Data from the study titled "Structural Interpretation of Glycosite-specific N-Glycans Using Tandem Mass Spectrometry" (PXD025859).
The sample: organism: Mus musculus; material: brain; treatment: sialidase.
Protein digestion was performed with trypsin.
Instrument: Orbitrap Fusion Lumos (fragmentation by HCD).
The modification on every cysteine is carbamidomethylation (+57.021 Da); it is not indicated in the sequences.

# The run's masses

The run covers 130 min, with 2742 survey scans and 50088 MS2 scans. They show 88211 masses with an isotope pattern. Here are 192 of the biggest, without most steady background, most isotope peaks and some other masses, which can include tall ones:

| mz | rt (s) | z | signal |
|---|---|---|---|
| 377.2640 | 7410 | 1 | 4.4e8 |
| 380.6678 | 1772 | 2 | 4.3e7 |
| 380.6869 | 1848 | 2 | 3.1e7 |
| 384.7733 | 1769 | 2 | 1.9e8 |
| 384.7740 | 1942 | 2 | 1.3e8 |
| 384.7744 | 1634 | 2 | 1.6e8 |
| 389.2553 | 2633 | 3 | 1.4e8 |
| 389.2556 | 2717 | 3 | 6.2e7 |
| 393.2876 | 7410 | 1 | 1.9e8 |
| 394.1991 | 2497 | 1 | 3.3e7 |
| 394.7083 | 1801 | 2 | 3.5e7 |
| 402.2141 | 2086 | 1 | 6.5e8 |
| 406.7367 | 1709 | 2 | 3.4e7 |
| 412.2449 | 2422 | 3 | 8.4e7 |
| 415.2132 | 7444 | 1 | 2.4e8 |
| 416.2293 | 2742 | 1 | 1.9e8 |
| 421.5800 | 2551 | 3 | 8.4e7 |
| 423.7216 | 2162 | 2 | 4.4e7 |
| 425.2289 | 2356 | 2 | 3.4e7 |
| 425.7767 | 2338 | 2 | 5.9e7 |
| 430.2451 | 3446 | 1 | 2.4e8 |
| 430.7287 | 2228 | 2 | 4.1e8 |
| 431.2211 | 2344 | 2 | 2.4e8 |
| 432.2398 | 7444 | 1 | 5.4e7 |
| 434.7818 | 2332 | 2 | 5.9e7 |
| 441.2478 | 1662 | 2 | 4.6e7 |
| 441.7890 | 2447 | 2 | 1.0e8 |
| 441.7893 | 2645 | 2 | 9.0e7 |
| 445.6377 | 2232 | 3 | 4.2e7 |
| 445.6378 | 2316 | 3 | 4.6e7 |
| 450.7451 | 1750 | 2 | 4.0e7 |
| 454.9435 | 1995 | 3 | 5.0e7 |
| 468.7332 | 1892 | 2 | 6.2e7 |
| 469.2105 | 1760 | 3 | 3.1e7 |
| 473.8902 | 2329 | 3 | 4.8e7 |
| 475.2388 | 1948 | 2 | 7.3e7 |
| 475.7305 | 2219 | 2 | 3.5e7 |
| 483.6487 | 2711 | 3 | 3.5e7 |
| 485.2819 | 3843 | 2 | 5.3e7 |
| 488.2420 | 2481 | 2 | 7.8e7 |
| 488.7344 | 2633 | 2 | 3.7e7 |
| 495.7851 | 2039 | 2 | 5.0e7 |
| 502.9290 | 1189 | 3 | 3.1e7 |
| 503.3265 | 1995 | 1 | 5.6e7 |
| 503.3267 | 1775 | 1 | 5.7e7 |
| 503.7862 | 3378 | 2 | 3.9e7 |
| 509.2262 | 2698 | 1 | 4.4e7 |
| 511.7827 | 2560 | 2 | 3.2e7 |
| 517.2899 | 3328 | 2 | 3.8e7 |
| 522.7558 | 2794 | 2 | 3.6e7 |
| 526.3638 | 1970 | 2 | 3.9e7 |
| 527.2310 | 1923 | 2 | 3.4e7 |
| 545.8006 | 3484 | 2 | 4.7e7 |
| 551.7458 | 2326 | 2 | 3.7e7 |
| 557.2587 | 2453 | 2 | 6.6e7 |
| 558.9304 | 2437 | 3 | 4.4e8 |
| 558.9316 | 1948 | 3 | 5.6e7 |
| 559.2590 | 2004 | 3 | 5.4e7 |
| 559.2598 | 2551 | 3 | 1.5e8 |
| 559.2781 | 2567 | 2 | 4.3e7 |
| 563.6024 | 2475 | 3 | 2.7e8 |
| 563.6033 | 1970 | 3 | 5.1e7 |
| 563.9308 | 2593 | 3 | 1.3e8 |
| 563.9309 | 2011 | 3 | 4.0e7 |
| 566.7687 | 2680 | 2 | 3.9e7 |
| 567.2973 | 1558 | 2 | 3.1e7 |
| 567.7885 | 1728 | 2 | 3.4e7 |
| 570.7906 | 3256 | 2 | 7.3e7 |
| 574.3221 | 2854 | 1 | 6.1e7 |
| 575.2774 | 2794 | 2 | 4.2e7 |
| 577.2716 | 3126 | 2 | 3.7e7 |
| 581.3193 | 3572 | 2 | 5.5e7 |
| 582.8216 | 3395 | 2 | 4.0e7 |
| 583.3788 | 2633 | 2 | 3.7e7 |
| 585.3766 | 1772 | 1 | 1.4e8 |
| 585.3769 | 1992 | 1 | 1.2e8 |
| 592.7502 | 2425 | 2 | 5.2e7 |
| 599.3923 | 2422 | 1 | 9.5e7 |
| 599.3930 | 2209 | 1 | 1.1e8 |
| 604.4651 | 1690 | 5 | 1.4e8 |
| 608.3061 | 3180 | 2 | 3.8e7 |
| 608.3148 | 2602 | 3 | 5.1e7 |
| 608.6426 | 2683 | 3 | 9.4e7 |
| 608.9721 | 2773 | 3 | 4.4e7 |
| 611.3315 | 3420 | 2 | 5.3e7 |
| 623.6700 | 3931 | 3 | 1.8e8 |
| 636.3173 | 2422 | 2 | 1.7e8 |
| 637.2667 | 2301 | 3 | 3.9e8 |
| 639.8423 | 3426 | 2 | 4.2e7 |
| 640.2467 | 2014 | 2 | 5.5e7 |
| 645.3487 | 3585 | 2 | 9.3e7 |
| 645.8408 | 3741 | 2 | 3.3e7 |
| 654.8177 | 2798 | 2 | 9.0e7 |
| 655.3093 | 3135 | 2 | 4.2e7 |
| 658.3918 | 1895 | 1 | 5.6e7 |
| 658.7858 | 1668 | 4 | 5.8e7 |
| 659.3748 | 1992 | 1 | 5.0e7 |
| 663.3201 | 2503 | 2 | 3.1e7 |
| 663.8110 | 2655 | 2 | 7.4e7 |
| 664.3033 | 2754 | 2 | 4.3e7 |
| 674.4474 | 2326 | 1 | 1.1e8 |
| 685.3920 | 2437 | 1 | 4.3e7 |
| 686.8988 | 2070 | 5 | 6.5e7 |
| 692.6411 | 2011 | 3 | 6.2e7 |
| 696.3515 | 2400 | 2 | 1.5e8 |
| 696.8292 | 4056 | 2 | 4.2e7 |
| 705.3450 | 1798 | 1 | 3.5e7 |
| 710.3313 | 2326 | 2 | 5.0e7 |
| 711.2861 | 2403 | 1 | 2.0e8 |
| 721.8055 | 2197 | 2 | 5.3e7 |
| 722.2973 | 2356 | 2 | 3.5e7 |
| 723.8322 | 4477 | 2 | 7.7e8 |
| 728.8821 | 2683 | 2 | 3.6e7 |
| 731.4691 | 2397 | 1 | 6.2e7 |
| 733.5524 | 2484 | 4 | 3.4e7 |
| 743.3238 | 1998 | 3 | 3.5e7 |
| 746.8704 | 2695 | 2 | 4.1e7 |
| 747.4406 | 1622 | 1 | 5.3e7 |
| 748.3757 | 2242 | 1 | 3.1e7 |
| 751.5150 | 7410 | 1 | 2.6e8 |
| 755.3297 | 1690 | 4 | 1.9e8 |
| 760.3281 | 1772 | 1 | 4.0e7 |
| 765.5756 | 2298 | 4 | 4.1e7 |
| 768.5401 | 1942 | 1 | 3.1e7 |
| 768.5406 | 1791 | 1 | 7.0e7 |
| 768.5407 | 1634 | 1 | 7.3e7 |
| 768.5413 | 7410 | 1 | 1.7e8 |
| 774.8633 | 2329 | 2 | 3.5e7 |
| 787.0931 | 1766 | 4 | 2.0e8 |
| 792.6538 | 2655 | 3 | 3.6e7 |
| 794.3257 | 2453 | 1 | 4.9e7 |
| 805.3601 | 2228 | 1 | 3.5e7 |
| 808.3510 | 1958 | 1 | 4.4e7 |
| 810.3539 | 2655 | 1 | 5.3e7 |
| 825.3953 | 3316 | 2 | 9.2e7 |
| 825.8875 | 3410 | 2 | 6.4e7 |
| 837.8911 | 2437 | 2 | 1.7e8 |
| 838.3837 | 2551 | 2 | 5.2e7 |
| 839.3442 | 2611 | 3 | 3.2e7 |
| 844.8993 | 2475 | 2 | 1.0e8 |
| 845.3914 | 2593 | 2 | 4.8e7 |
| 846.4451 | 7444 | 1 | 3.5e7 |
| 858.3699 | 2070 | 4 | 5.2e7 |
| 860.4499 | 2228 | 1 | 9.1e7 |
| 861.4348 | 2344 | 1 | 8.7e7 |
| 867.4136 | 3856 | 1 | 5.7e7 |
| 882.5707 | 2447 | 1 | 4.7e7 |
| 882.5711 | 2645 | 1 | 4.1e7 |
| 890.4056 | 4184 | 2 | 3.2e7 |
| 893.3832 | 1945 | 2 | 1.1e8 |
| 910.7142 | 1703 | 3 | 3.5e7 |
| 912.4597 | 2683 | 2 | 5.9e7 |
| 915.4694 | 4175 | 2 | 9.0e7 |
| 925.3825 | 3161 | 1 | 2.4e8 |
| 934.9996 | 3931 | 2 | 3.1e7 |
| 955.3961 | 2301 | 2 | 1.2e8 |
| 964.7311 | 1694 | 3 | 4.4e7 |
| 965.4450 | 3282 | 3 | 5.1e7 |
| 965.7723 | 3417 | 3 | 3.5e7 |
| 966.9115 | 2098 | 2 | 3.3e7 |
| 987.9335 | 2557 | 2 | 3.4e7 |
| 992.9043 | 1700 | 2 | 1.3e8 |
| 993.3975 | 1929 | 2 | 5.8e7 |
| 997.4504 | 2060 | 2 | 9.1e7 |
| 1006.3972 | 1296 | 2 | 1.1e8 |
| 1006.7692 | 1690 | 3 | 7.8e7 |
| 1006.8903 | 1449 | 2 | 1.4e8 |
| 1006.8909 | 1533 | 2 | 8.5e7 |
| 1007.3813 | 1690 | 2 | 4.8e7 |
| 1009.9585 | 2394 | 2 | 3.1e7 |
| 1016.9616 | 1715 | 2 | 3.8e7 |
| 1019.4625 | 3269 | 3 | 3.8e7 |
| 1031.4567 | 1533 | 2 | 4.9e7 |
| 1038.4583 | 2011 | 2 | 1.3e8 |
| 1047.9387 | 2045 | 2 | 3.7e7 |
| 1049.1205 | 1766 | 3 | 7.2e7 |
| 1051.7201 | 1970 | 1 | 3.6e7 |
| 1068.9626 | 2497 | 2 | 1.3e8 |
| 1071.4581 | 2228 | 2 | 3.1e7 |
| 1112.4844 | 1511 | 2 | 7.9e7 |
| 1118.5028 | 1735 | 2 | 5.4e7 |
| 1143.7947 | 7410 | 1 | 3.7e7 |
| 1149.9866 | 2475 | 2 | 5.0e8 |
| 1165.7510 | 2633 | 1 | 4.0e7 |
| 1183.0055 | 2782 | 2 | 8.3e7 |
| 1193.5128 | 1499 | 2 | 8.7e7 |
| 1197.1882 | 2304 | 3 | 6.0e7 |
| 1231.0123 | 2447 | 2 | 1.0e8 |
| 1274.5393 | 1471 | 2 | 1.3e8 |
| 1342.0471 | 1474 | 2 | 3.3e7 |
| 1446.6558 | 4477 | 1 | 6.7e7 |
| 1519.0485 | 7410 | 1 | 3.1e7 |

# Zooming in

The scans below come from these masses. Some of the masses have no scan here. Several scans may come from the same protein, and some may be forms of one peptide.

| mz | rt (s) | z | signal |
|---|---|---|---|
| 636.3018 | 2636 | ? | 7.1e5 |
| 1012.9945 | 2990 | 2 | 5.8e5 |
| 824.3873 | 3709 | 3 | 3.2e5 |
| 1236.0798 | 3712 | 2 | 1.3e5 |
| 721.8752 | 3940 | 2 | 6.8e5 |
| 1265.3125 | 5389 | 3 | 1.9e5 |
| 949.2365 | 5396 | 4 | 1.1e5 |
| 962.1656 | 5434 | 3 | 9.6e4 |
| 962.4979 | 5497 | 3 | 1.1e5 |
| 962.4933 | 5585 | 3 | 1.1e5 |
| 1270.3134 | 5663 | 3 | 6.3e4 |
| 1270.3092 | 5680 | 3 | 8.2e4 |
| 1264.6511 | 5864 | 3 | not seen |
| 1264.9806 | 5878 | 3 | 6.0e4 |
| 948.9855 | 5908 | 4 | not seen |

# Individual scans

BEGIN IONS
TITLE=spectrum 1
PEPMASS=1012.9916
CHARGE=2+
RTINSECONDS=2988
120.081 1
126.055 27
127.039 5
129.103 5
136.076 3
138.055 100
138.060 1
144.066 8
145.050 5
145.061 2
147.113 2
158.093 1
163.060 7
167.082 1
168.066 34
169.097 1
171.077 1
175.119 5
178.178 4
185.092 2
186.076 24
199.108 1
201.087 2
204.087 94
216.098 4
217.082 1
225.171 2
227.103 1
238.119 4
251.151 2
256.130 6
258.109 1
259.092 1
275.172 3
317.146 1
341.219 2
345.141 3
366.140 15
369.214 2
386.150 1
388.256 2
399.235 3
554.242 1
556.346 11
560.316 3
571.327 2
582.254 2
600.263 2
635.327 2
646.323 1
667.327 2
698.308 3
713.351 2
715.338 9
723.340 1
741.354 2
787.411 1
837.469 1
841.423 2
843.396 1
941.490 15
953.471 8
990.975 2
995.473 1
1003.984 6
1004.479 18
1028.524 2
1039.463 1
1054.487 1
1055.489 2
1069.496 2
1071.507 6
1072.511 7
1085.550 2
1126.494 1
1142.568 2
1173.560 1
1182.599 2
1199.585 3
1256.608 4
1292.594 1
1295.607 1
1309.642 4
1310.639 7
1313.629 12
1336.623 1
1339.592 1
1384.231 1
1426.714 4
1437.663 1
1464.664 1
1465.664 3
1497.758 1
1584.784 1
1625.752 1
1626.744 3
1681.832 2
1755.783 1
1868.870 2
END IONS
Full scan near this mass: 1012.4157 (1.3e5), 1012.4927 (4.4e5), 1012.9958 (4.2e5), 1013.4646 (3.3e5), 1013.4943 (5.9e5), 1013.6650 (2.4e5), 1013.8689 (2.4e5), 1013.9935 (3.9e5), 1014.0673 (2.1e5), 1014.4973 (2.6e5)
Putative peptide: RIEGSGDQ(deam)IDTYELSGGAR 0.25; alternatively something else 0.75
Matched peaks: Imm-Y at 136.076, y1-NH3 at 158.093, y1 at 175.119, b3 at 399.235, y6 at 560.316, b7-NH3 at 698.308, b7 at 715.338, y9 at 953.471, p-H2O 2+ at 1003.984, p-NH3 2+ at 1004.479, b10-H2O at 1054.487, b10-NH3 at 1055.489, b10 at 1072.511, b11 at 1173.560, y12-H2O at 1292.594, y12 at 1310.639, b12 at 1336.623, a13 at 1437.663, y14-H2O at 1464.664, b13 at 1465.664, y16 at 1626.744, y17 at 1755.783, y18 at 1868.870

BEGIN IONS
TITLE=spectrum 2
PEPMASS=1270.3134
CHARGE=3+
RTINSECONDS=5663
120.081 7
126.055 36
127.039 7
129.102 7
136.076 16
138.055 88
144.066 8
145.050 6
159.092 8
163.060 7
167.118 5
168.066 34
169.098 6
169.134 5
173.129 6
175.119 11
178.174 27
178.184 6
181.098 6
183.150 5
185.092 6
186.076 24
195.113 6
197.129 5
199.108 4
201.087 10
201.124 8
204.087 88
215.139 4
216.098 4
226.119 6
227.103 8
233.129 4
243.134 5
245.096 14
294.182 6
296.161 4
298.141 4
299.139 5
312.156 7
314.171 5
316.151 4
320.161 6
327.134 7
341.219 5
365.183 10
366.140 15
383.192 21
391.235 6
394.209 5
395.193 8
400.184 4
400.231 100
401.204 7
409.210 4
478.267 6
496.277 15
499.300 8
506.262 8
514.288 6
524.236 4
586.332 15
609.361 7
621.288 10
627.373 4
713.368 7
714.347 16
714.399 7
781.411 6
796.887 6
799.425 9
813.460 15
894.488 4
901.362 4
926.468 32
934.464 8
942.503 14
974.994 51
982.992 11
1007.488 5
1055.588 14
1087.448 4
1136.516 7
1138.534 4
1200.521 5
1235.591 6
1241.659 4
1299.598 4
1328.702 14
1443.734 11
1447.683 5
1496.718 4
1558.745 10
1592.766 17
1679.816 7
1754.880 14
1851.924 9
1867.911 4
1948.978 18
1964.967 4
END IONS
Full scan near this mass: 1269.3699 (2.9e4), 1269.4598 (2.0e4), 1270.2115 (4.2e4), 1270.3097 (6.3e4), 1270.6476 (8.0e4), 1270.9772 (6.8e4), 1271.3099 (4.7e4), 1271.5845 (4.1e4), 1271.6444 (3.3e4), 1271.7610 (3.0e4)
Putative peptide: EALSIIGDINTTTVSTPM(ox)PPPVDDSWLQ(deam)VQSVPAGR 0.98
Matched peaks: Imm-W at 159.092, int(PP-CO) at 167.118, int(PA) at 169.098, int(PV-CO) at 169.134, int(LS-CO) at 173.129, y1 at 175.119, int(TP-H2O) at 181.098, int(PP) at 195.113, int(PV) at 197.129, int(TP) at 199.108, b2 at 201.087, int(LS) at 201.124, int(LQ(deam)-CO) at 215.139, int(NT) at 216.098, int(PAG) at 226.119, int(LQ(deam)) at 243.134, int(PM(ox)) at 245.096, int(PPV) at 294.182, b3-H2O at 296.161, int(PVD) at 312.156, b3 at 314.171, b4-H2O at 383.192, int(PPPV) at 391.235, int(GDIN) at 400.184, y4 at 400.231, b4 at 401.204, int(PPVD) at 409.210, b5-H2O at 496.277, y5 at 499.300, int(PPPVD) at 506.262, b5 at 514.288, int(PPVDD) at 524.236, y6 at 586.332, b6-H2O at 609.361, int(PPPVDD) at 621.288, b6 at 627.373, y13-H2O 2+ at 713.368, b8-H2O at 781.411, b8 at 799.425, y8 at 813.460, b9-H2O at 894.488, y17 2+ at 926.468, y9 at 942.503, y18 2+ at 974.994, y10 at 1055.588, y11 at 1241.659, y12 at 1328.702, y13 at 1443.734, y14 at 1558.745, y16 at 1754.880, y17 at 1851.924, y18 at 1948.978

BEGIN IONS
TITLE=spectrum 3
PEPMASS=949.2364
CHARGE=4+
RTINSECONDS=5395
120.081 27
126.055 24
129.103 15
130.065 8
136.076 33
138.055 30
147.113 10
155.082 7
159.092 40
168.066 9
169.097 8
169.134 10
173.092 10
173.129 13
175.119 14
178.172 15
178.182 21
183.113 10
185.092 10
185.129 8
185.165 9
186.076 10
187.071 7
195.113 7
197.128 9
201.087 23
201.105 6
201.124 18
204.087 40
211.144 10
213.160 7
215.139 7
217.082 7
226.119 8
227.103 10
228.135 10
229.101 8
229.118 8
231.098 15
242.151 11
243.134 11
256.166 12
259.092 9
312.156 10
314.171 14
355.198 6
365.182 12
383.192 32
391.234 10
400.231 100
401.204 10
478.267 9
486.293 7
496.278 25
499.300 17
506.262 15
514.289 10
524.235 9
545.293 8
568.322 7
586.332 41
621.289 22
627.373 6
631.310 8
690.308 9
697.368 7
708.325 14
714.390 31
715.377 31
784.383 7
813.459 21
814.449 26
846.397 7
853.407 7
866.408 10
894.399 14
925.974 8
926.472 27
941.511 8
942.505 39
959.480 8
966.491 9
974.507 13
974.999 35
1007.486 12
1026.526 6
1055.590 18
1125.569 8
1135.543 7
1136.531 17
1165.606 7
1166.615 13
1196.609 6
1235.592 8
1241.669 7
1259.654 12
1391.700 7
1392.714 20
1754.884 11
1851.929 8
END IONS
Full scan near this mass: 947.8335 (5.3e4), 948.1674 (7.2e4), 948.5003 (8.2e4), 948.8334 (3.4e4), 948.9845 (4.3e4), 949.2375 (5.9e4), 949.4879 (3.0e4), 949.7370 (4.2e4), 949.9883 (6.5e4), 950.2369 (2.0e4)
Putative peptide: EALSIIGDINTTTVSTPMPPPVDDSWLQVQ(deam)SVPAGR via the M+1 peak 0.60; alternatively EALSIIGDIN(deam)TTTVSTPMPPPVDDSWLQ(deam)VQSVPAGR 0.30
Matched peaks under the best match: Imm-W at 159.092, a2 at 173.092, y1 at 175.119, b2 at 201.087, int(PAG) at 226.119, int(PVD) at 312.156, b3 at 314.171, int(SVPA) at 355.198, b4-H2O at 383.192, int(PPPV) at 391.234, y4 at 400.231, b4 at 401.204, a5 at 486.293, b5-H2O at 496.278, y5 at 499.300, int(PPPVD) at 506.262, b5 at 514.289, int(PPVDD) at 524.235, y6-H2O at 568.322, y6 at 586.332, int(PPPVDD) at 621.289, b6 at 627.373, y7-H2O at 697.368, y7 at 715.377, y8 at 814.449, y17 2+ at 926.472, y9 at 942.505, y18-NH3 2+ at 966.491, y18 2+ at 974.999, y10 at 1055.590, y11 at 1241.669, y16 at 1754.884, y17 at 1851.929

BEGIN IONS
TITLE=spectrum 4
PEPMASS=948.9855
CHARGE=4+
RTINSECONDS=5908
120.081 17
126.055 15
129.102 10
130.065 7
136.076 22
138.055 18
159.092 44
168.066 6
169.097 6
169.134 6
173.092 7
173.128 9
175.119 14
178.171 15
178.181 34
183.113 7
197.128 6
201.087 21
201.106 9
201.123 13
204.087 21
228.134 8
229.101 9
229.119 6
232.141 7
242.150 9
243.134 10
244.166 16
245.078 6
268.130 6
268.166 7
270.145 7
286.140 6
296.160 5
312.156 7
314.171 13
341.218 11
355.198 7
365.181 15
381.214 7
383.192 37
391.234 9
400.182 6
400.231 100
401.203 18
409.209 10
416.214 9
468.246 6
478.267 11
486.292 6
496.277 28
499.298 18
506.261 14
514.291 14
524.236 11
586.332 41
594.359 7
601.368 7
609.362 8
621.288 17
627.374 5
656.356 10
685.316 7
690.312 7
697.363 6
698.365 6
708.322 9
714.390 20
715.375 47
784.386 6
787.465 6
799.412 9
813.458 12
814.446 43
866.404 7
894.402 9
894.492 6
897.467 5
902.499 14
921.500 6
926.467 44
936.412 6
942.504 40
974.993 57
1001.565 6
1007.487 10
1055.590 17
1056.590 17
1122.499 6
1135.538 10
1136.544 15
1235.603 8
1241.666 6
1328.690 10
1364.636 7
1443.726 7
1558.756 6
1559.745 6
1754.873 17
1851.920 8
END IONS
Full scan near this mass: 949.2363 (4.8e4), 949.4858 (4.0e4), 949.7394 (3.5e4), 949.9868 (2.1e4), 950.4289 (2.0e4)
Relative to scan 2, the neutral mass is about 16.01 Da lighter. Recurring here: that scan's y11, y12, y13, y14, y16, y17, y17 2+ and y18 2+.
Putative peptide: EALSIIGDINTTTVSTPMPPPVDDSWLQVQ(deam)SVPAGR 0.75; alternatively EALSIIGDINTTTVSTPMPPPVDDSWLQ(deam)VQSVPAGR 0.25
The peaks do not settle the modification site.
Matched peaks under the best match: Imm-W at 159.092, int(PA) at 169.097, int(PV-CO) at 169.134, a2 at 173.092, int(LS-CO) at 173.128, y1 at 175.119, int(LS-H2O) at 183.113, int(PV) at 197.128, b2 at 201.087, int(PM-CO) at 201.106, int(LS) at 201.123, int(IN) at 228.134, int(PM) at 229.101, int(DI) at 229.119, y2 at 232.141, int(LQ) at 242.150, int(VPA) at 268.166, int(IGD) at 286.140, b3-H2O at 296.160, int(PVD) at 312.156, b3 at 314.171, int(LQV) at 341.218, int(SVPA) at 355.198, b4-H2O at 383.192, int(PPPV) at 391.234, int(GDIN) at 400.182, y4 at 400.231, b4 at 401.203, int(PPVD) at 409.209, a5 at 486.292, b5-H2O at 496.277, y5 at 499.298, int(PPPVD) at 506.261, b5 at 514.291, int(PPVDD) at 524.236, y6 at 586.332, b6-H2O at 609.362, int(PPPVDD) at 621.288, b6 at 627.374, y7-H2O at 697.363, y7 at 715.375, y8 at 814.446, b9-H2O at 894.492, y17 2+ at 926.467, y9 at 942.504, y18 2+ at 974.993, y10 at 1055.590, y10 M+1 at 1056.590, y11 at 1241.666, y12 at 1328.690, y13 at 1443.726, y14 at 1558.756, y16 at 1754.873, y17 at 1851.920

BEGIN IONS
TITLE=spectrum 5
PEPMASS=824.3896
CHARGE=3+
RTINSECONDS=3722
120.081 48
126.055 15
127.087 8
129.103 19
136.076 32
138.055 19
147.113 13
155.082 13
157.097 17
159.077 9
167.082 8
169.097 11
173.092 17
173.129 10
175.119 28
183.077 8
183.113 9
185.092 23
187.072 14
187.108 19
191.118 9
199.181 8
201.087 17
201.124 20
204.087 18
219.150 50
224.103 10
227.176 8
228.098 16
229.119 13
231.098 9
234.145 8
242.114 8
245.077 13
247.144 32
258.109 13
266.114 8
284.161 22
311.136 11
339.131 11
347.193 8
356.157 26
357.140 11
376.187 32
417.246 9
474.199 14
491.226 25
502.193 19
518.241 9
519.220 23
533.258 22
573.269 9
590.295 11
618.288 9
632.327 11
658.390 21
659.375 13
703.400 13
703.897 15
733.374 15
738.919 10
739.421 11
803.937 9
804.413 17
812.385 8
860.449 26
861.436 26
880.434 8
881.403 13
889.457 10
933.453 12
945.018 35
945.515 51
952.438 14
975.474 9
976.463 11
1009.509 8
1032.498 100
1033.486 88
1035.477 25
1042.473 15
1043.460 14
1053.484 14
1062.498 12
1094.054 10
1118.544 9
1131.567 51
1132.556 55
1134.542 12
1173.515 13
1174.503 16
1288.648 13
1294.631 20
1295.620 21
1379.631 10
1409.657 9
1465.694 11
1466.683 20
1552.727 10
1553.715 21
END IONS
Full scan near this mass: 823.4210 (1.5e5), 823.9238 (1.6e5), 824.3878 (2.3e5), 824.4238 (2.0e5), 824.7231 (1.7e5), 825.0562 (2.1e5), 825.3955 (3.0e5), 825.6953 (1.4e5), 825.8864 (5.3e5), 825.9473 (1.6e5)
Putative peptide: VTVDHAEEATVGQ(deam)AEEATVGQ(deam)AEK 0.85; alternatively something else 0.15
Matched peaks: y1-H2O at 129.103, y1 at 147.113, a2 at 173.129, b2-H2O at 183.113, b2 at 201.124, y3 at 347.193, b10-H2O 2+ at 518.241, y5 at 533.258, y6 at 632.327, y7 at 733.374, y8 at 804.413, b8 at 881.403, y9 at 933.453, b9 at 952.438, b10-H2O at 1035.477, b10 at 1053.484, y10 at 1062.498, b11-H2O at 1134.542, b14 at 1409.657

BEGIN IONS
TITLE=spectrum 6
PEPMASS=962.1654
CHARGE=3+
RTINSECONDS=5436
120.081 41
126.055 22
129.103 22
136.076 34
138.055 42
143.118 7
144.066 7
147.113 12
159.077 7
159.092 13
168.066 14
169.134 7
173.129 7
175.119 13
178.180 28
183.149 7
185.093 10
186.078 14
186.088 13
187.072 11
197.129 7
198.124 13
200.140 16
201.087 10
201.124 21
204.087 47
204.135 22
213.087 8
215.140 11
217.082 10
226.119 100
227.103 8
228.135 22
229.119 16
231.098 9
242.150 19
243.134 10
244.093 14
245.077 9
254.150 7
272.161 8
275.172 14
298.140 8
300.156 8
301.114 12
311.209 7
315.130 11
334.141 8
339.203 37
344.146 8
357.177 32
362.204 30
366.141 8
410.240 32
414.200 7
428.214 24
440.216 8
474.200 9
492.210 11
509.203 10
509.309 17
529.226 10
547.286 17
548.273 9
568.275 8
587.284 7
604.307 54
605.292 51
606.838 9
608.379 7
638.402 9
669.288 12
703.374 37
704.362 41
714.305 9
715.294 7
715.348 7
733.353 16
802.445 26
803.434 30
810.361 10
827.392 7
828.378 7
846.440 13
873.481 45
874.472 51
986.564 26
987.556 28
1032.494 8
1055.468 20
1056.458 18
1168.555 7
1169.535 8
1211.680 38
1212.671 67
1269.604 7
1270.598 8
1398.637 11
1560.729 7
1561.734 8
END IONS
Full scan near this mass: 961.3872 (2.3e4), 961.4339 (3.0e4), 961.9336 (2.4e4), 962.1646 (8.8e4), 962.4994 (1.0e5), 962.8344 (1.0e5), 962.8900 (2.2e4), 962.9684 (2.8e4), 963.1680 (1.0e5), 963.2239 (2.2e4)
Putative peptide: LQDAFSAIGQ(deam)NADLDLPQIAVVGGQSAGK 0.65; alternatively LQDAFSAIGQN(deam)ADLDLPQIAVVGGQSAGK 0.15; alternatively LQDAFSAIGQNADLDLPQ(deam)IAVVGGQSAGK 0.15
The peaks do not settle the modification site.
Matched peaks under the best match: Imm-F at 120.081, y1-H2O at 129.103, y1 at 147.113, y2 at 204.135, b2 at 242.150, int(SAI-H2O) at 254.150, int(SAI) at 272.161, y3 at 275.172, int(IGQ(deam)) at 300.156, int(GQ(deam)N) at 301.114, int(QDA) at 315.130, int(DAF) at 334.141, int(LPQ) at 339.203, int(DLD) at 344.146, b3 at 357.177, y4 at 362.204, int(PQIA) at 410.240, int(IGQ(deam)N) at 414.200, b4 at 428.214, int(PQIAV) at 509.309, y6 at 547.286, y7-NH3 at 587.284, y7 at 604.307, int(PQIAVV) at 608.379, y8 at 703.374, b7-H2O at 715.348, b7 at 733.353, y9 at 802.445, b8 at 846.440, y10 at 873.481, y11 at 986.564, b10 at 1032.494, y13 at 1211.680, b15 at 1560.729, b15 M+1 at 1561.734

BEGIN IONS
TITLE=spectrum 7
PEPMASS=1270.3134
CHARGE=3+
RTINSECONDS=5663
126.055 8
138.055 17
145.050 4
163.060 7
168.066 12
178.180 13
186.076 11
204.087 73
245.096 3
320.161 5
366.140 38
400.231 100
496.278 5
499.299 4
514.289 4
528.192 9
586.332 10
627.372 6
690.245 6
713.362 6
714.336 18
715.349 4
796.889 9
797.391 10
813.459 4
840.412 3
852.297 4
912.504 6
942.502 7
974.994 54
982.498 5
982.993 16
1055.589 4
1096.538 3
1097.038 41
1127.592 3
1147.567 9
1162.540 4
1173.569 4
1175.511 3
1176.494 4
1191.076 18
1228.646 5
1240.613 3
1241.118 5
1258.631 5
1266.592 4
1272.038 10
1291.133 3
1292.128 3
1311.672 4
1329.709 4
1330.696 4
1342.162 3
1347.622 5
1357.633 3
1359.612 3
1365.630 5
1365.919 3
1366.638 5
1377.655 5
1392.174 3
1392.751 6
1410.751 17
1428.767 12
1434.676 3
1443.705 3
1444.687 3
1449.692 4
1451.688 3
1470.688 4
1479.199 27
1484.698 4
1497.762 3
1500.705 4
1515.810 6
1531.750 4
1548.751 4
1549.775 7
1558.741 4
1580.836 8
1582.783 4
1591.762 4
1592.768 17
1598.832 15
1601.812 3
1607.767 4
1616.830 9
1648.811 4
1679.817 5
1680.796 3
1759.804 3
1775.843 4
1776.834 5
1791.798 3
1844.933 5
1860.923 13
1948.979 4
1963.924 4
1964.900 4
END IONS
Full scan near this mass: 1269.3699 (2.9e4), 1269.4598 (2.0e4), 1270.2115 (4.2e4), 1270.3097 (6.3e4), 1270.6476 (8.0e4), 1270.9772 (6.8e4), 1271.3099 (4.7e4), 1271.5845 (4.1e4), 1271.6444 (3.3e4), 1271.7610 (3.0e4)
The same precursor as scan 2 and at about the same time. Shared peaks include that scan's y6, y8, y9, y10, y13, y14, y18 and y18 2+.
Putative peptide: EALSIIGDINTTTVSTPM(ox)PPPVDDSWLQ(deam)VQSVPAGR 0.95
Matched peaks: int(PM(ox)) at 245.096, y4 at 400.231, b5-H2O at 496.278, y5 at 499.299, b5 at 514.289, y6 at 586.332, b6 at 627.372, y13-H2O 2+ at 713.362, y8 at 813.459, b9 at 912.504, y9 at 942.502, y18 2+ at 974.994, y10 at 1055.589, y20 2+ at 1097.038, b11 at 1127.592, y21 2+ at 1147.567, y22 2+ at 1191.076, b12 at 1228.646, y23 2+ at 1240.613, y23 2+ M+1 at 1241.118, y24 2+ at 1291.133, b13-H2O at 1311.672, b13 at 1329.709, y26 2+ at 1392.174, b14-H2O at 1410.751, b14 at 1428.767, y13 at 1443.705, b15-H2O at 1497.762, b15 at 1515.810, y14 at 1558.741, y30-H2O 2+ at 1582.783, y30 2+ at 1591.762, b16-H2O at 1598.832, b16 at 1616.830, b18 at 1860.923, y18 at 1948.979

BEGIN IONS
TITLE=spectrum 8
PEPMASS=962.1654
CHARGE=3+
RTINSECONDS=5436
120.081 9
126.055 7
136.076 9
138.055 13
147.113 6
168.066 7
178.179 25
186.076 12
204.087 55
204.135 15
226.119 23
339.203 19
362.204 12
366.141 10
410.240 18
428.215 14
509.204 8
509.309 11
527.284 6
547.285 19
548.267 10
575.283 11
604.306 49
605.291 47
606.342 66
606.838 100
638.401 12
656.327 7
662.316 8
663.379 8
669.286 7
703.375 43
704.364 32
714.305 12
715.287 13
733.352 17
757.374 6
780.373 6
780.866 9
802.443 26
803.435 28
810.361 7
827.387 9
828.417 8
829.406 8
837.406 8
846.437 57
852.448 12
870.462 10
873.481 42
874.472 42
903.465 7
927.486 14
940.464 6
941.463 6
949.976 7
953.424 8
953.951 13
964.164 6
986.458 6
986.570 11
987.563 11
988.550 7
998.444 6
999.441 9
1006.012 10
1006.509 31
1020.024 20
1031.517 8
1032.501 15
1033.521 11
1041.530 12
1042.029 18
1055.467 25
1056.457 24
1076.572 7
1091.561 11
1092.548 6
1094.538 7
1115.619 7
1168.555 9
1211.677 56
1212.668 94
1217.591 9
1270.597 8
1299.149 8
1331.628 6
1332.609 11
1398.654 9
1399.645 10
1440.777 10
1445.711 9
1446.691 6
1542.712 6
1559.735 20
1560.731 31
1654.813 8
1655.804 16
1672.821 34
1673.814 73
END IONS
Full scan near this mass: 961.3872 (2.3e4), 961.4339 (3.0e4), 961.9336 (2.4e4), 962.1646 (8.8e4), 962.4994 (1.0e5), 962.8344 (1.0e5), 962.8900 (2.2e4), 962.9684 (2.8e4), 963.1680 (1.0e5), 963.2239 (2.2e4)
Putative peptide: LQDAFSAIGQNADLDLPQ(deam)IAVVGGQSAGK 0.90
Matched peaks: Imm-F at 120.081, y1 at 147.113, y2 at 204.135, y4 at 362.204, b4 at 428.215, y6 at 547.285, b5 at 575.283, y7 at 604.306, y13 2+ at 606.838, b6 at 662.316, y14 2+ at 663.379, y8 at 703.375, b7 at 733.352, y9 at 802.443, b8-NH3 at 829.406, b8 at 846.437, y18 2+ at 870.462, y10 at 873.481, b9 at 903.465, y19 2+ at 927.486, y11 at 986.570, y21 2+ at 1020.024, b10 at 1031.517, y22 2+ at 1076.572, y13 at 1212.668, b13 at 1331.628, y15 at 1440.777, b15-NH3 at 1542.712, b15 at 1559.735, b15 M+1 at 1560.731, b16-H2O at 1654.813, b16-NH3 at 1655.804, b16 at 1672.821

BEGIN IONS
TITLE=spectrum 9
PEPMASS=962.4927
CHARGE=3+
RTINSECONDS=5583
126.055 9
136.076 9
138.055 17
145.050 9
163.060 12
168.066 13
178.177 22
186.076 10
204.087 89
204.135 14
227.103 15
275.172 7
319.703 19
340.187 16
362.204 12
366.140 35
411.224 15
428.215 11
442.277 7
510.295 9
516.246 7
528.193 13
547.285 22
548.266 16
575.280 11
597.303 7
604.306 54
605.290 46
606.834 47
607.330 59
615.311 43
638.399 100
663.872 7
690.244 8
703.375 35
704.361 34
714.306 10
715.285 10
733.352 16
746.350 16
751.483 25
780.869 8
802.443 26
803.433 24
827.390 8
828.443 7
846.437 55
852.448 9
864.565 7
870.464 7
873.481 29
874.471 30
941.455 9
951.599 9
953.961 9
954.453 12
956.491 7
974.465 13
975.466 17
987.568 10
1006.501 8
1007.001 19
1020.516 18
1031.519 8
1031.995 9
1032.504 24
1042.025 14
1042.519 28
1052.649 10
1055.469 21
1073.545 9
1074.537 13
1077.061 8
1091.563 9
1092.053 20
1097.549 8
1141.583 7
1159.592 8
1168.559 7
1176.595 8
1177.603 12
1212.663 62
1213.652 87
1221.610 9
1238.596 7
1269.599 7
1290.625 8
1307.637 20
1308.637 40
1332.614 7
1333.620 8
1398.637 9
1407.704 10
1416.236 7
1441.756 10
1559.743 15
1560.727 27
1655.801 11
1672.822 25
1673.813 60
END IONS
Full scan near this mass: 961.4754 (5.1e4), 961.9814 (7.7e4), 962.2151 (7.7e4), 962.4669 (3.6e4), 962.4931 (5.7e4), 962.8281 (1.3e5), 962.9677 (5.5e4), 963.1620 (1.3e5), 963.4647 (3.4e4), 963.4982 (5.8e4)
Putative peptide: LQDAFSAIGQ(deam)NADLDLPQ(deam)IAVVGGQSAGK 0.50; alternatively LQDAFSAIGQN(deam)ADLDLPQ(deam)IAVVGGQSAGK 0.40; alternatively something else 0.10
The peaks do not settle the modification site.
Matched peaks under the best match: y2 at 204.135, y3 at 275.172, int(LPQ(deam)) at 340.187, y4 at 362.204, int(PQ(deam)IA) at 411.224, b4 at 428.215, int(PQ(deam)IAV) at 510.295, y6 at 547.285, b5 at 575.280, y7 at 604.306, y13 2+ at 606.834, y8 at 703.375, b7 at 733.352, y9 at 802.443, b8 at 846.437, y18 2+ at 870.464, y10 at 873.481, p-H2O 3+ at 956.491, y21 2+ at 1020.516, b10 at 1032.504, y22 2+ at 1077.061, y13 at 1212.663, b13 at 1332.614, b13 M+1 at 1333.620, b15 at 1560.727, b16-H2O at 1655.801, b16 at 1673.813

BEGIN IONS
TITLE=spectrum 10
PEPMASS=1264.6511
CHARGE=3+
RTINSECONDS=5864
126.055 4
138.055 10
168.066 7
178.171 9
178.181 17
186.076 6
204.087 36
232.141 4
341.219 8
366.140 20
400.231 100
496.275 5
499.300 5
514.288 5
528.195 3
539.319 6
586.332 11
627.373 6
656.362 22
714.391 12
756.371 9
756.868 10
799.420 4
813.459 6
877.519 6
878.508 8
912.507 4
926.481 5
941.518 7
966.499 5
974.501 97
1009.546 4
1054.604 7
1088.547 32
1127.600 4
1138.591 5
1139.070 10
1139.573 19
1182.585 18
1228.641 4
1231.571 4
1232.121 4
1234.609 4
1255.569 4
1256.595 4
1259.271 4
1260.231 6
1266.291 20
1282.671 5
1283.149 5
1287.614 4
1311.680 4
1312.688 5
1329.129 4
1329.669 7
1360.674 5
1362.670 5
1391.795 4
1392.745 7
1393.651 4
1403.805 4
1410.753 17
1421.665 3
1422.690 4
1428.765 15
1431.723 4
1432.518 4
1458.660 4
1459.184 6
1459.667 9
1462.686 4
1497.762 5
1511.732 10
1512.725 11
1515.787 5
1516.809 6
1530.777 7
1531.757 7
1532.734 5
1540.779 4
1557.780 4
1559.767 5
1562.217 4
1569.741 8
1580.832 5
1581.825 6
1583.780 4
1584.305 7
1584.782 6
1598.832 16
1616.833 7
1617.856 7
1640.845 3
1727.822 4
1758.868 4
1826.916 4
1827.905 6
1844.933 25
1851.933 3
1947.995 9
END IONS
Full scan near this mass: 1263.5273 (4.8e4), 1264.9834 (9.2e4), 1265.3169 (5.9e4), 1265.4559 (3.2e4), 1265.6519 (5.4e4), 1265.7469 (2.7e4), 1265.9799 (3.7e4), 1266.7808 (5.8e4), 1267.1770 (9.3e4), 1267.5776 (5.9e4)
Against scan 2, this peptide measures about 16.99 Da lighter. Recurring here: scan 2's b5, b6, b8, y4, y5, y6 and y8.
Putative peptide: EALSIIGDINTTTVSTPMPPPVDDSWLQVQSVPAGR 0.99
Matched peaks: y2 at 232.141, int(LQV) at 341.219, y4 at 400.231, b5-H2O at 496.275, y5 at 499.300, b5 at 514.288, y6 at 586.332, b6 at 627.373, y7 at 714.391, b8 at 799.420, y8 at 813.459, b9 at 912.507, y9 at 941.518, y18 2+ at 974.501, y10 at 1054.604, y20 2+ at 1088.547, b11 at 1127.600, y21 2+ at 1139.070, y21 2+ M+1 at 1139.573, y22 2+ at 1182.585, b12 at 1228.641, y23 2+ at 1232.121, b13-H2O at 1311.680, b13-H2O M+1 at 1312.688, b14-H2O at 1410.753, b14 at 1428.765, b15 at 1515.787, y14 at 1557.780, b16-H2O at 1598.832, b16 at 1616.833, b18-H2O at 1826.916, b18-NH3 at 1827.905, b18 at 1844.933, y18 at 1947.995

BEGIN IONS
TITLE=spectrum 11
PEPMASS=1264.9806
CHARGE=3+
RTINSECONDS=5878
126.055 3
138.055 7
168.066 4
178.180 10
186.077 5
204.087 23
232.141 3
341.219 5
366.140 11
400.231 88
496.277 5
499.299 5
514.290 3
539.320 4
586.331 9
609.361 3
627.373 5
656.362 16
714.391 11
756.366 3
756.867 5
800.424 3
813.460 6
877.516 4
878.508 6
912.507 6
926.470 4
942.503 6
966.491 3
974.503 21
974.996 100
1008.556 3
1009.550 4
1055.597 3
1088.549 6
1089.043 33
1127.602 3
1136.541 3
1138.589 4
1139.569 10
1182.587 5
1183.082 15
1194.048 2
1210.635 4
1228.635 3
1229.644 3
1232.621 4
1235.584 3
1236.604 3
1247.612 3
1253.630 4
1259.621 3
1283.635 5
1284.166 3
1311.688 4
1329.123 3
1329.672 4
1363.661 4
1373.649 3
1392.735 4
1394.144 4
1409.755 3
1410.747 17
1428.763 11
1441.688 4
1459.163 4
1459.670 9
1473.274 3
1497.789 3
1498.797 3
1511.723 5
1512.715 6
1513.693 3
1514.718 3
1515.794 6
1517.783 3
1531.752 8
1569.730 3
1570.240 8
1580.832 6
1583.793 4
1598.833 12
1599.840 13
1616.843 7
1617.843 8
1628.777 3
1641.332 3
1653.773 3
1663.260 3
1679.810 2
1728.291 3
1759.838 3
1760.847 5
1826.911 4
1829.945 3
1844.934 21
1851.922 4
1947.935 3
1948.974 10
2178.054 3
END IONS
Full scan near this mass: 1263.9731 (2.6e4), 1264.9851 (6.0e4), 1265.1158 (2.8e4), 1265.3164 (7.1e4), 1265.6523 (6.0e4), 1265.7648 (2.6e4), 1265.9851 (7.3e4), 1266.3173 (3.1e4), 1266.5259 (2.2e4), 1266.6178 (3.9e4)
Compared with scan 10, this peptide measures about 0.99 Da heavier. Shared peaks include scan 10's b16, b18, y2, y4, y5, y6, y7 and y8. Moved by the same mass, divided by the ion's charge: that scan's y9 to 942.503, y10 to 1055.597, y18 to 1948.974, y18 2+ to 974.996, y20 2+ to 1089.043.
Putative peptide: EALSIIGDINTTTVSTPMPPPVDDSWLQ(deam)VQSVPAGR 0.99
Matched peaks: y2 at 232.141, y4 at 400.231, b5-H2O at 496.277, y5 at 499.299, b5 at 514.290, y6 at 586.331, b6-H2O at 609.361, b6 at 627.373, y7 at 714.391, y8 at 813.460, b9 at 912.507, y17 2+ at 926.470, y9 at 942.503, y18 2+ at 974.996, y10 at 1055.597, y20 2+ at 1089.043, b11 at 1127.602, y21 2+ at 1139.569, y22 2+ at 1183.082, b12-H2O at 1210.635, b12 at 1228.635, b12 M+1 at 1229.644, y23 2+ at 1232.621, b13-H2O at 1311.688, b14-H2O at 1410.747, b14 at 1428.763, b15-H2O at 1497.789, b15-H2O M+1 at 1498.797, b15 at 1515.794, b16-H2O at 1598.833, b16-H2O M+1 at 1599.840, b16 at 1616.843, b16 M+1 at 1617.843, b18-H2O at 1826.911, b18 at 1844.934, y17 at 1851.922, y18 at 1948.974

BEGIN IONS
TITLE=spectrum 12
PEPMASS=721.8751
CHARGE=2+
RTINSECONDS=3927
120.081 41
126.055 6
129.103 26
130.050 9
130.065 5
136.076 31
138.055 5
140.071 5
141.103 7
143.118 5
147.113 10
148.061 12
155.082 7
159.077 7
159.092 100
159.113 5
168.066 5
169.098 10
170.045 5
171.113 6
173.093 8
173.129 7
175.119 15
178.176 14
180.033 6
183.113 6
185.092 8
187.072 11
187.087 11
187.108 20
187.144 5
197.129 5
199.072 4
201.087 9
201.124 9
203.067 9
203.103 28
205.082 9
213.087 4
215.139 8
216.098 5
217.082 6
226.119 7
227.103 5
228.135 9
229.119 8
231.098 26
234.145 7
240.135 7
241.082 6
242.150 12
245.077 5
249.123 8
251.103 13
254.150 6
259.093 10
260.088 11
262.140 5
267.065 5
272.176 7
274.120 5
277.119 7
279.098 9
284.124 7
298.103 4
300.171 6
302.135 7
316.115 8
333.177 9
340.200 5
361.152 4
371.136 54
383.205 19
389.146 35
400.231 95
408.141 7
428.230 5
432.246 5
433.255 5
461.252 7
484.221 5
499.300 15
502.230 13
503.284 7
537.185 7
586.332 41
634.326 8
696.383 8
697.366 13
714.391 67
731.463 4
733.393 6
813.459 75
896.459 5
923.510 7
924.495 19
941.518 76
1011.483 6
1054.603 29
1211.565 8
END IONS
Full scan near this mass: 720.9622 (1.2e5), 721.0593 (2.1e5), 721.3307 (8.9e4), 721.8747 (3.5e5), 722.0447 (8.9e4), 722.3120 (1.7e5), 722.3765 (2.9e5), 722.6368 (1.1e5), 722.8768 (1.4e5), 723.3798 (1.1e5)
Against scan 10, this peptide measures about 2349.20 Da lighter. Recurring here: that scan's y4, y5, y6, y7, y8, y9 and y10.
Putative peptide: DSWLQVQSVPAGR 0.99
Matched peaks: int(PA-CO) at 141.103, Imm-W at 159.092, int(SV-CO) at 159.113, int(PA) at 169.098, y1 at 175.119, int(SV) at 187.108, int(VP) at 197.129, b2 at 203.067, int(QS) at 216.098, int(PAG) at 226.119, int(QV) at 228.135, int(LQ) at 242.150, int(WL-CO) at 272.176, int(SW) at 274.120, int(WL) at 300.171, a3 at 361.152, b3-H2O at 371.136, y4-NH3 at 383.205, b3 at 389.146, y4 at 400.231, int(WLQ) at 428.230, b4-H2O at 484.221, y5 at 499.300, b4 at 502.230, y6 at 586.332, y7-H2O at 696.383, y7-NH3 at 697.366, y7 at 714.391, y8 at 813.459, y9-H2O at 923.510, y9-NH3 at 924.495, y9 at 941.518, y10 at 1054.603

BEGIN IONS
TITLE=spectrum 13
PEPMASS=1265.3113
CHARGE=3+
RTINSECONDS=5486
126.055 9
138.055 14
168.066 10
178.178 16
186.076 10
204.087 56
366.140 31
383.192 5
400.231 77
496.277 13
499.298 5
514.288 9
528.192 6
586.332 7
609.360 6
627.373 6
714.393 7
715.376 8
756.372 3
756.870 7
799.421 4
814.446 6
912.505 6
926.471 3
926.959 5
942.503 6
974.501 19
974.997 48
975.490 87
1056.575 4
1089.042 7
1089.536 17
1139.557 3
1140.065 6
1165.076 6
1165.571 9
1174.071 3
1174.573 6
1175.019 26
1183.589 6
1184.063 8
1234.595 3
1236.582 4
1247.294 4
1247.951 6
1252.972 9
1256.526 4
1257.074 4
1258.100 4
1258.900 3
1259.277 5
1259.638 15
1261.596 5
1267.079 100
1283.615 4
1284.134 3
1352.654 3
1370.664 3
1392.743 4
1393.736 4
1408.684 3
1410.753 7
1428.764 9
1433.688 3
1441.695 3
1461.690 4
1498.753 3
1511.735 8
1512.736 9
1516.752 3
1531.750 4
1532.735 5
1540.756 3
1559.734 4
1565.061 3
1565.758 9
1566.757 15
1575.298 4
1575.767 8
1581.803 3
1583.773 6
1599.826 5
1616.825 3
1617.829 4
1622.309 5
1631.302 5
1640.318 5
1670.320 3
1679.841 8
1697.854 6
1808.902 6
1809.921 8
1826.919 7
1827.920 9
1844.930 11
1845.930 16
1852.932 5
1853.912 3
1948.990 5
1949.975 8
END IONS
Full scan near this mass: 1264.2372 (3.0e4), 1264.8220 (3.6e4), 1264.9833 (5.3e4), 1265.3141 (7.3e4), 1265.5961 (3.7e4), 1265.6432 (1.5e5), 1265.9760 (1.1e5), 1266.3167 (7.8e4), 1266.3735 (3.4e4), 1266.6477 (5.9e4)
Putative peptide: EALSIIGDINTTTVSTPMPPPVDDSWLQ(deam)VQ(deam)SVPAGR 0.45; alternatively EALSIIGDINTTTVSTPMPPPVDDSWLQVQ(deam)SVPAGR via the M+1 peak 0.30; alternatively something else 0.25
Deamidation and a 13C precursor both add about 1 Da.
Matched peaks under the best match: b4-H2O at 383.192, y4 at 400.231, b5-H2O at 496.277, y5 at 499.298, b5 at 514.288, y6 at 586.332, b6-H2O at 609.360, b6 at 627.373, y7 at 715.376, b8 at 799.421, y8 at 814.446, b9 at 912.505, y9-NH3 at 926.471, y17 2+ at 926.959, y18 2+ at 975.490, y10 at 1056.575, y20 2+ at 1089.536, y21 2+ at 1140.065, y22-H2O 2+ at 1174.573, y22 2+ at 1183.589, p-H2O 3+ at 1259.277, p-NH3 3+ at 1259.638, y24 2+ at 1283.615, b14-H2O at 1410.753, b14 at 1428.764, y27 2+ at 1441.695, b15-NH3 at 1498.753, y14 at 1559.734, y30-NH3 2+ at 1575.767, b16-NH3 at 1599.826, b16 at 1616.825, b16 M+1 at 1617.829, b18-H2O at 1826.919, b18-NH3 at 1827.920, b18 at 1844.930, b18 M+1 at 1845.930, y17 at 1852.932, y18 at 1949.975

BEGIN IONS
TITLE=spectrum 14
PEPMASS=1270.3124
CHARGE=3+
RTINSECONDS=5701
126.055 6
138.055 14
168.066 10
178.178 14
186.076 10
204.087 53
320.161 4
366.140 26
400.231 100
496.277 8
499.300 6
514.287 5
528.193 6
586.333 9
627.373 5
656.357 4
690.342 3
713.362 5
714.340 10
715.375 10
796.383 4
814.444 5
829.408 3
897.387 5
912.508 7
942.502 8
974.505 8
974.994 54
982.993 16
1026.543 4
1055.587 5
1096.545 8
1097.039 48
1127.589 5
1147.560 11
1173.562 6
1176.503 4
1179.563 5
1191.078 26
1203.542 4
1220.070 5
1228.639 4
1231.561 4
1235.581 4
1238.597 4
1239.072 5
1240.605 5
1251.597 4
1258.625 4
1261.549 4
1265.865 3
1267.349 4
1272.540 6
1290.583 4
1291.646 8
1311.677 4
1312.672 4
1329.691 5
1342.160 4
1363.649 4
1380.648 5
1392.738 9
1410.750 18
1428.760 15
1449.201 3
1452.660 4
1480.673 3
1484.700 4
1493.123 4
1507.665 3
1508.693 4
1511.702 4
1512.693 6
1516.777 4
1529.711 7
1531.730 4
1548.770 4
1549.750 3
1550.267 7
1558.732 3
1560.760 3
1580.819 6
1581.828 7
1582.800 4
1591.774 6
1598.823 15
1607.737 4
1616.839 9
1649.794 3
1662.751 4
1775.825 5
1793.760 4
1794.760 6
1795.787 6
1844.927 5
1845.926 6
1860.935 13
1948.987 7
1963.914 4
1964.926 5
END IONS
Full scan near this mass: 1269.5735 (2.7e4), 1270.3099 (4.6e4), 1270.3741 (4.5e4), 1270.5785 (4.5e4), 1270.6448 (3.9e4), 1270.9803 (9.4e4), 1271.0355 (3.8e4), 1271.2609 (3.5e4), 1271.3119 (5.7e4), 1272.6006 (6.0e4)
The same precursor as scan 2. A modification may sit on another residue here, which would move the fragments between the two sites. The peaks in common include scan 2's b6, y4, y5, y6, y9, y10, y18 and y18 2+.
Putative peptide: EALSIIGDINTTTVSTPM(ox)PPPVDDSWLQVQ(deam)SVPAGR 0.98
Matched peaks: y4 at 400.231, b5-H2O at 496.277, y5 at 499.300, b5 at 514.287, y6 at 586.333, b6 at 627.373, y13-H2O 2+ at 713.362, y7 at 715.375, y8 at 814.444, y15 2+ at 829.408, b9 at 912.508, y9 at 942.502, y18 2+ at 974.994, b10 at 1026.543, y10 at 1055.587, y20 2+ at 1097.039, b11 at 1127.589, y21 2+ at 1147.560, y22 2+ at 1191.078, b12 at 1228.639, y23 2+ at 1240.605, b13-H2O at 1311.677, b13-NH3 at 1312.672, b13 at 1329.691, b14-H2O at 1410.750, b14 at 1428.760, y27 2+ at 1449.201, y30 2+ at 1591.774, b16-H2O at 1598.823, b16 at 1616.839, b18 at 1860.935, y18 at 1948.987

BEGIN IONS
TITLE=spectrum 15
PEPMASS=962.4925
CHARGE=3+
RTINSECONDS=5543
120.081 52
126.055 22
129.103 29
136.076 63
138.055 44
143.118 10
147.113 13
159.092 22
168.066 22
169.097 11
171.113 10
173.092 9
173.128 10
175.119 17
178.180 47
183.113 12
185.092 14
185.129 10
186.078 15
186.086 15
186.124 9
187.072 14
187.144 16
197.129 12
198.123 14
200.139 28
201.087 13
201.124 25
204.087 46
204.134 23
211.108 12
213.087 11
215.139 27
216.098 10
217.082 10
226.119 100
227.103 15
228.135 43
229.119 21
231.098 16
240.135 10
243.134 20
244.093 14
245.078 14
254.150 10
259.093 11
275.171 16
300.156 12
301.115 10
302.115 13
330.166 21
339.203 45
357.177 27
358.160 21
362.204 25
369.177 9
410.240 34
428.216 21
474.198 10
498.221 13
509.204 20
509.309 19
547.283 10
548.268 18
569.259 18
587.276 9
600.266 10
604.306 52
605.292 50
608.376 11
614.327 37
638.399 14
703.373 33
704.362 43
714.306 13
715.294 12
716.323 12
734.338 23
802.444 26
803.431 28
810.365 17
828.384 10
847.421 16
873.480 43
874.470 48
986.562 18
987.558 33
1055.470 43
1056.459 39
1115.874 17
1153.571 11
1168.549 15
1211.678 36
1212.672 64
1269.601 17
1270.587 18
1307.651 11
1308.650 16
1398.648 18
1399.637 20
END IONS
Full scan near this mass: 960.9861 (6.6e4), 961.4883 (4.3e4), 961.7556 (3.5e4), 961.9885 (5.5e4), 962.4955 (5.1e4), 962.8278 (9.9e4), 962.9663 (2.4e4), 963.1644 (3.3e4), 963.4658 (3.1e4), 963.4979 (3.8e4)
Putative peptide: LQ(deam)DAFSAIGQ(deam)NADLDLPQIAVVGGQSAGK 0.35; alternatively LQ(deam)DAFSAIGQN(deam)ADLDLPQIAVVGGQSAGK 0.35; alternatively LQ(deam)DAFSAIGQNADLDLPQ(deam)IAVVGGQSAGK 0.10; alternatively LQ(deam)DAFSAIGQNADLDLPQIAVVGGQSAGK via the M+1 peak 0.05
Matched peaks under the best match: Imm-F at 120.081, y1-H2O at 129.103, y1 at 147.113, y4-NH3 2+ at 173.092, y2-H2O at 186.124, y2 at 204.134, a2 at 215.139, int(SAG) at 216.098, b2 at 243.134, y3 at 275.171, int(IGQ(deam)) at 300.156, int(GQ(deam)N) at 301.115, a3 at 330.166, int(LPQ) at 339.203, b3 at 358.160, y4 at 362.204, int(PQIA) at 410.240, int(PQIAV) at 509.309, y6 at 547.283, y7-NH3 at 587.276, y7 at 604.306, int(PQIAVV) at 608.376, y8 at 703.373, b7-H2O at 716.323, b7 at 734.338, y9 at 802.444, b8 at 847.421, y10 at 873.480, y11 at 986.562, y13 at 1211.678

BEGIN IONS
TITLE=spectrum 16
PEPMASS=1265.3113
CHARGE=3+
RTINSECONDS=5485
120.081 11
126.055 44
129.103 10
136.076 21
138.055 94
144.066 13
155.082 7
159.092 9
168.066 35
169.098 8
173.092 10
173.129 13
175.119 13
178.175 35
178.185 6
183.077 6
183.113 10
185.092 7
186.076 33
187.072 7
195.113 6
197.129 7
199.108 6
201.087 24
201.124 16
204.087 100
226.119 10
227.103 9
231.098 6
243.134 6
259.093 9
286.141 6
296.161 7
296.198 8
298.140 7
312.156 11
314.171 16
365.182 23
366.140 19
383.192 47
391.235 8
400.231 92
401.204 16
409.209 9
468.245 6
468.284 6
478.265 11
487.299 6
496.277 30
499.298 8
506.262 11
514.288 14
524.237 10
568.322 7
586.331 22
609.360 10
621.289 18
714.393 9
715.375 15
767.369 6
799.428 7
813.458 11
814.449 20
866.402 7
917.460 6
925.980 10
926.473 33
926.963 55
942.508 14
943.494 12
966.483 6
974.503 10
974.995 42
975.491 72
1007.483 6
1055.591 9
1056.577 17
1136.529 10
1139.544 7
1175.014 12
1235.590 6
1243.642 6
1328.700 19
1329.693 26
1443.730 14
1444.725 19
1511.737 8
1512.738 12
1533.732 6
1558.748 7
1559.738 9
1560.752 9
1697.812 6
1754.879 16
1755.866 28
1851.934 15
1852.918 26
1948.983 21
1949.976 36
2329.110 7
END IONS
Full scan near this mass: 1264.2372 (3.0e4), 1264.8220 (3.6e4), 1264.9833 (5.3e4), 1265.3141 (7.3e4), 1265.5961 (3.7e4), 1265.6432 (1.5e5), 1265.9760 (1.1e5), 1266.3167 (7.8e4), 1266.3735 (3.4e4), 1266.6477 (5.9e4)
Putative peptide: EALSIIGDINTTTVSTPMPPPVDDSWLQVQ(deam)SVPAGR via the M+1 peak 0.80; alternatively EALSIIGDINTTTVSTPMPPPVDDSWLQ(deam)VQSVPAGR via the M+1 peak 0.10
Matched peaks under the best match: Imm-W at 159.092, a2 at 173.092, y1 at 175.119, b2-H2O at 183.077, b2 at 201.087, int(PAG) at 226.119, int(IGD) at 286.141, b3-H2O at 296.161, int(PVD) at 312.156, b3 at 314.171, b4-H2O at 383.192, int(PPPV) at 391.235, y4 at 400.231, b4 at 401.204, int(PPVD) at 409.209, b5-H2O at 496.277, y5 at 499.298, int(PPPVD) at 506.262, b5 at 514.288, int(PPVDD) at 524.237, y6-H2O at 568.322, y6 at 586.331, b6-H2O at 609.360, int(PPPVDD) at 621.289, y7 at 715.375, b8 at 799.428, y8 at 814.449, y17-H2O 2+ at 917.460, y17 2+ at 926.473, y9 at 942.508, y18-NH3 2+ at 966.483, y18 2+ at 974.995, y18 2+ M+1 at 975.491, y10 at 1055.591, y12 at 1328.700, b13 at 1329.693, y13 at 1443.730, y13 M+1 at 1444.725, y14 at 1558.748, y14 M+1 at 1559.738, y14 M+2 at 1560.752, y16 at 1754.879, y17 at 1851.934, y18 at 1948.983, y18 M+1 at 1949.976

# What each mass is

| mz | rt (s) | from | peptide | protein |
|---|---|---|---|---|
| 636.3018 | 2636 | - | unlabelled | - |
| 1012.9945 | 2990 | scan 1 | RIEGSGDQ(deam)IDTYELSGGAR (only a guess) | Dnm1, if the peptide is right |
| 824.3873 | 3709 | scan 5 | VTVDHAEEATVGQ(deam)AEEATVGQ(deam)AEK | Akap5 |
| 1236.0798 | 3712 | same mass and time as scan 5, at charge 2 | VTVDHAEEATVGQ(deam)AEEATVGQ(deam)AEK | Akap5 |
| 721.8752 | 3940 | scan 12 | DSWLQVQSVPAGR | Dnm1 |
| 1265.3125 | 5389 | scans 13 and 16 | EALSIIGDINTTTVSTPMPPPVDDSWLQVQ(deam)SVPAGR via the M+1 peak (uncertain) | Dnm1 |
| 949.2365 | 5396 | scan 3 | EALSIIGDINTTTVSTPMPPPVDDSWLQVQ(deam)SVPAGR via the M+1 peak (modification uncertain) | Dnm1 |
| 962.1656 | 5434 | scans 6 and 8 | LQDAFSAIGQNADLDLPQ(deam)IAVVGGQSAGK | Dnm1 |
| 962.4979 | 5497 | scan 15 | LQ(deam)DAFSAIGQ(deam)NADLDLPQIAVVGGQSAGK (modification uncertain) | Dnm1 |
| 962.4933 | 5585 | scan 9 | LQDAFSAIGQ(deam)NADLDLPQ(deam)IAVVGGQSAGK (site uncertain) | Dnm1 |
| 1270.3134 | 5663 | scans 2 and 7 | EALSIIGDINTTTVSTPM(ox)PPPVDDSWLQ(deam)VQSVPAGR | Dnm1 |
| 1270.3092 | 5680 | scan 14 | EALSIIGDINTTTVSTPM(ox)PPPVDDSWLQVQ(deam)SVPAGR | Dnm1 |
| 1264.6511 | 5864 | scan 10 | EALSIIGDINTTTVSTPMPPPVDDSWLQVQSVPAGR | Dnm1 |
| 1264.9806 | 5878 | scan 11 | EALSIIGDINTTTVSTPMPPPVDDSWLQ(deam)VQSVPAGR | Dnm1 |
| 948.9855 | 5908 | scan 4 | EALSIIGDINTTTVSTPMPPPVDDSWLQVQ(deam)SVPAGR (site uncertain) | Dnm1 |

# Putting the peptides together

- Scans 2, 3, 4, 6, 7, 8, 9, 10, 11, 12, 14, 15 and 16: 3 peptides of Dynamin-1 (Dnm1, P39053). These scans cover residues 16-44 and 737-772 of its 867 residues. Scans 1 and 13 may belong here too.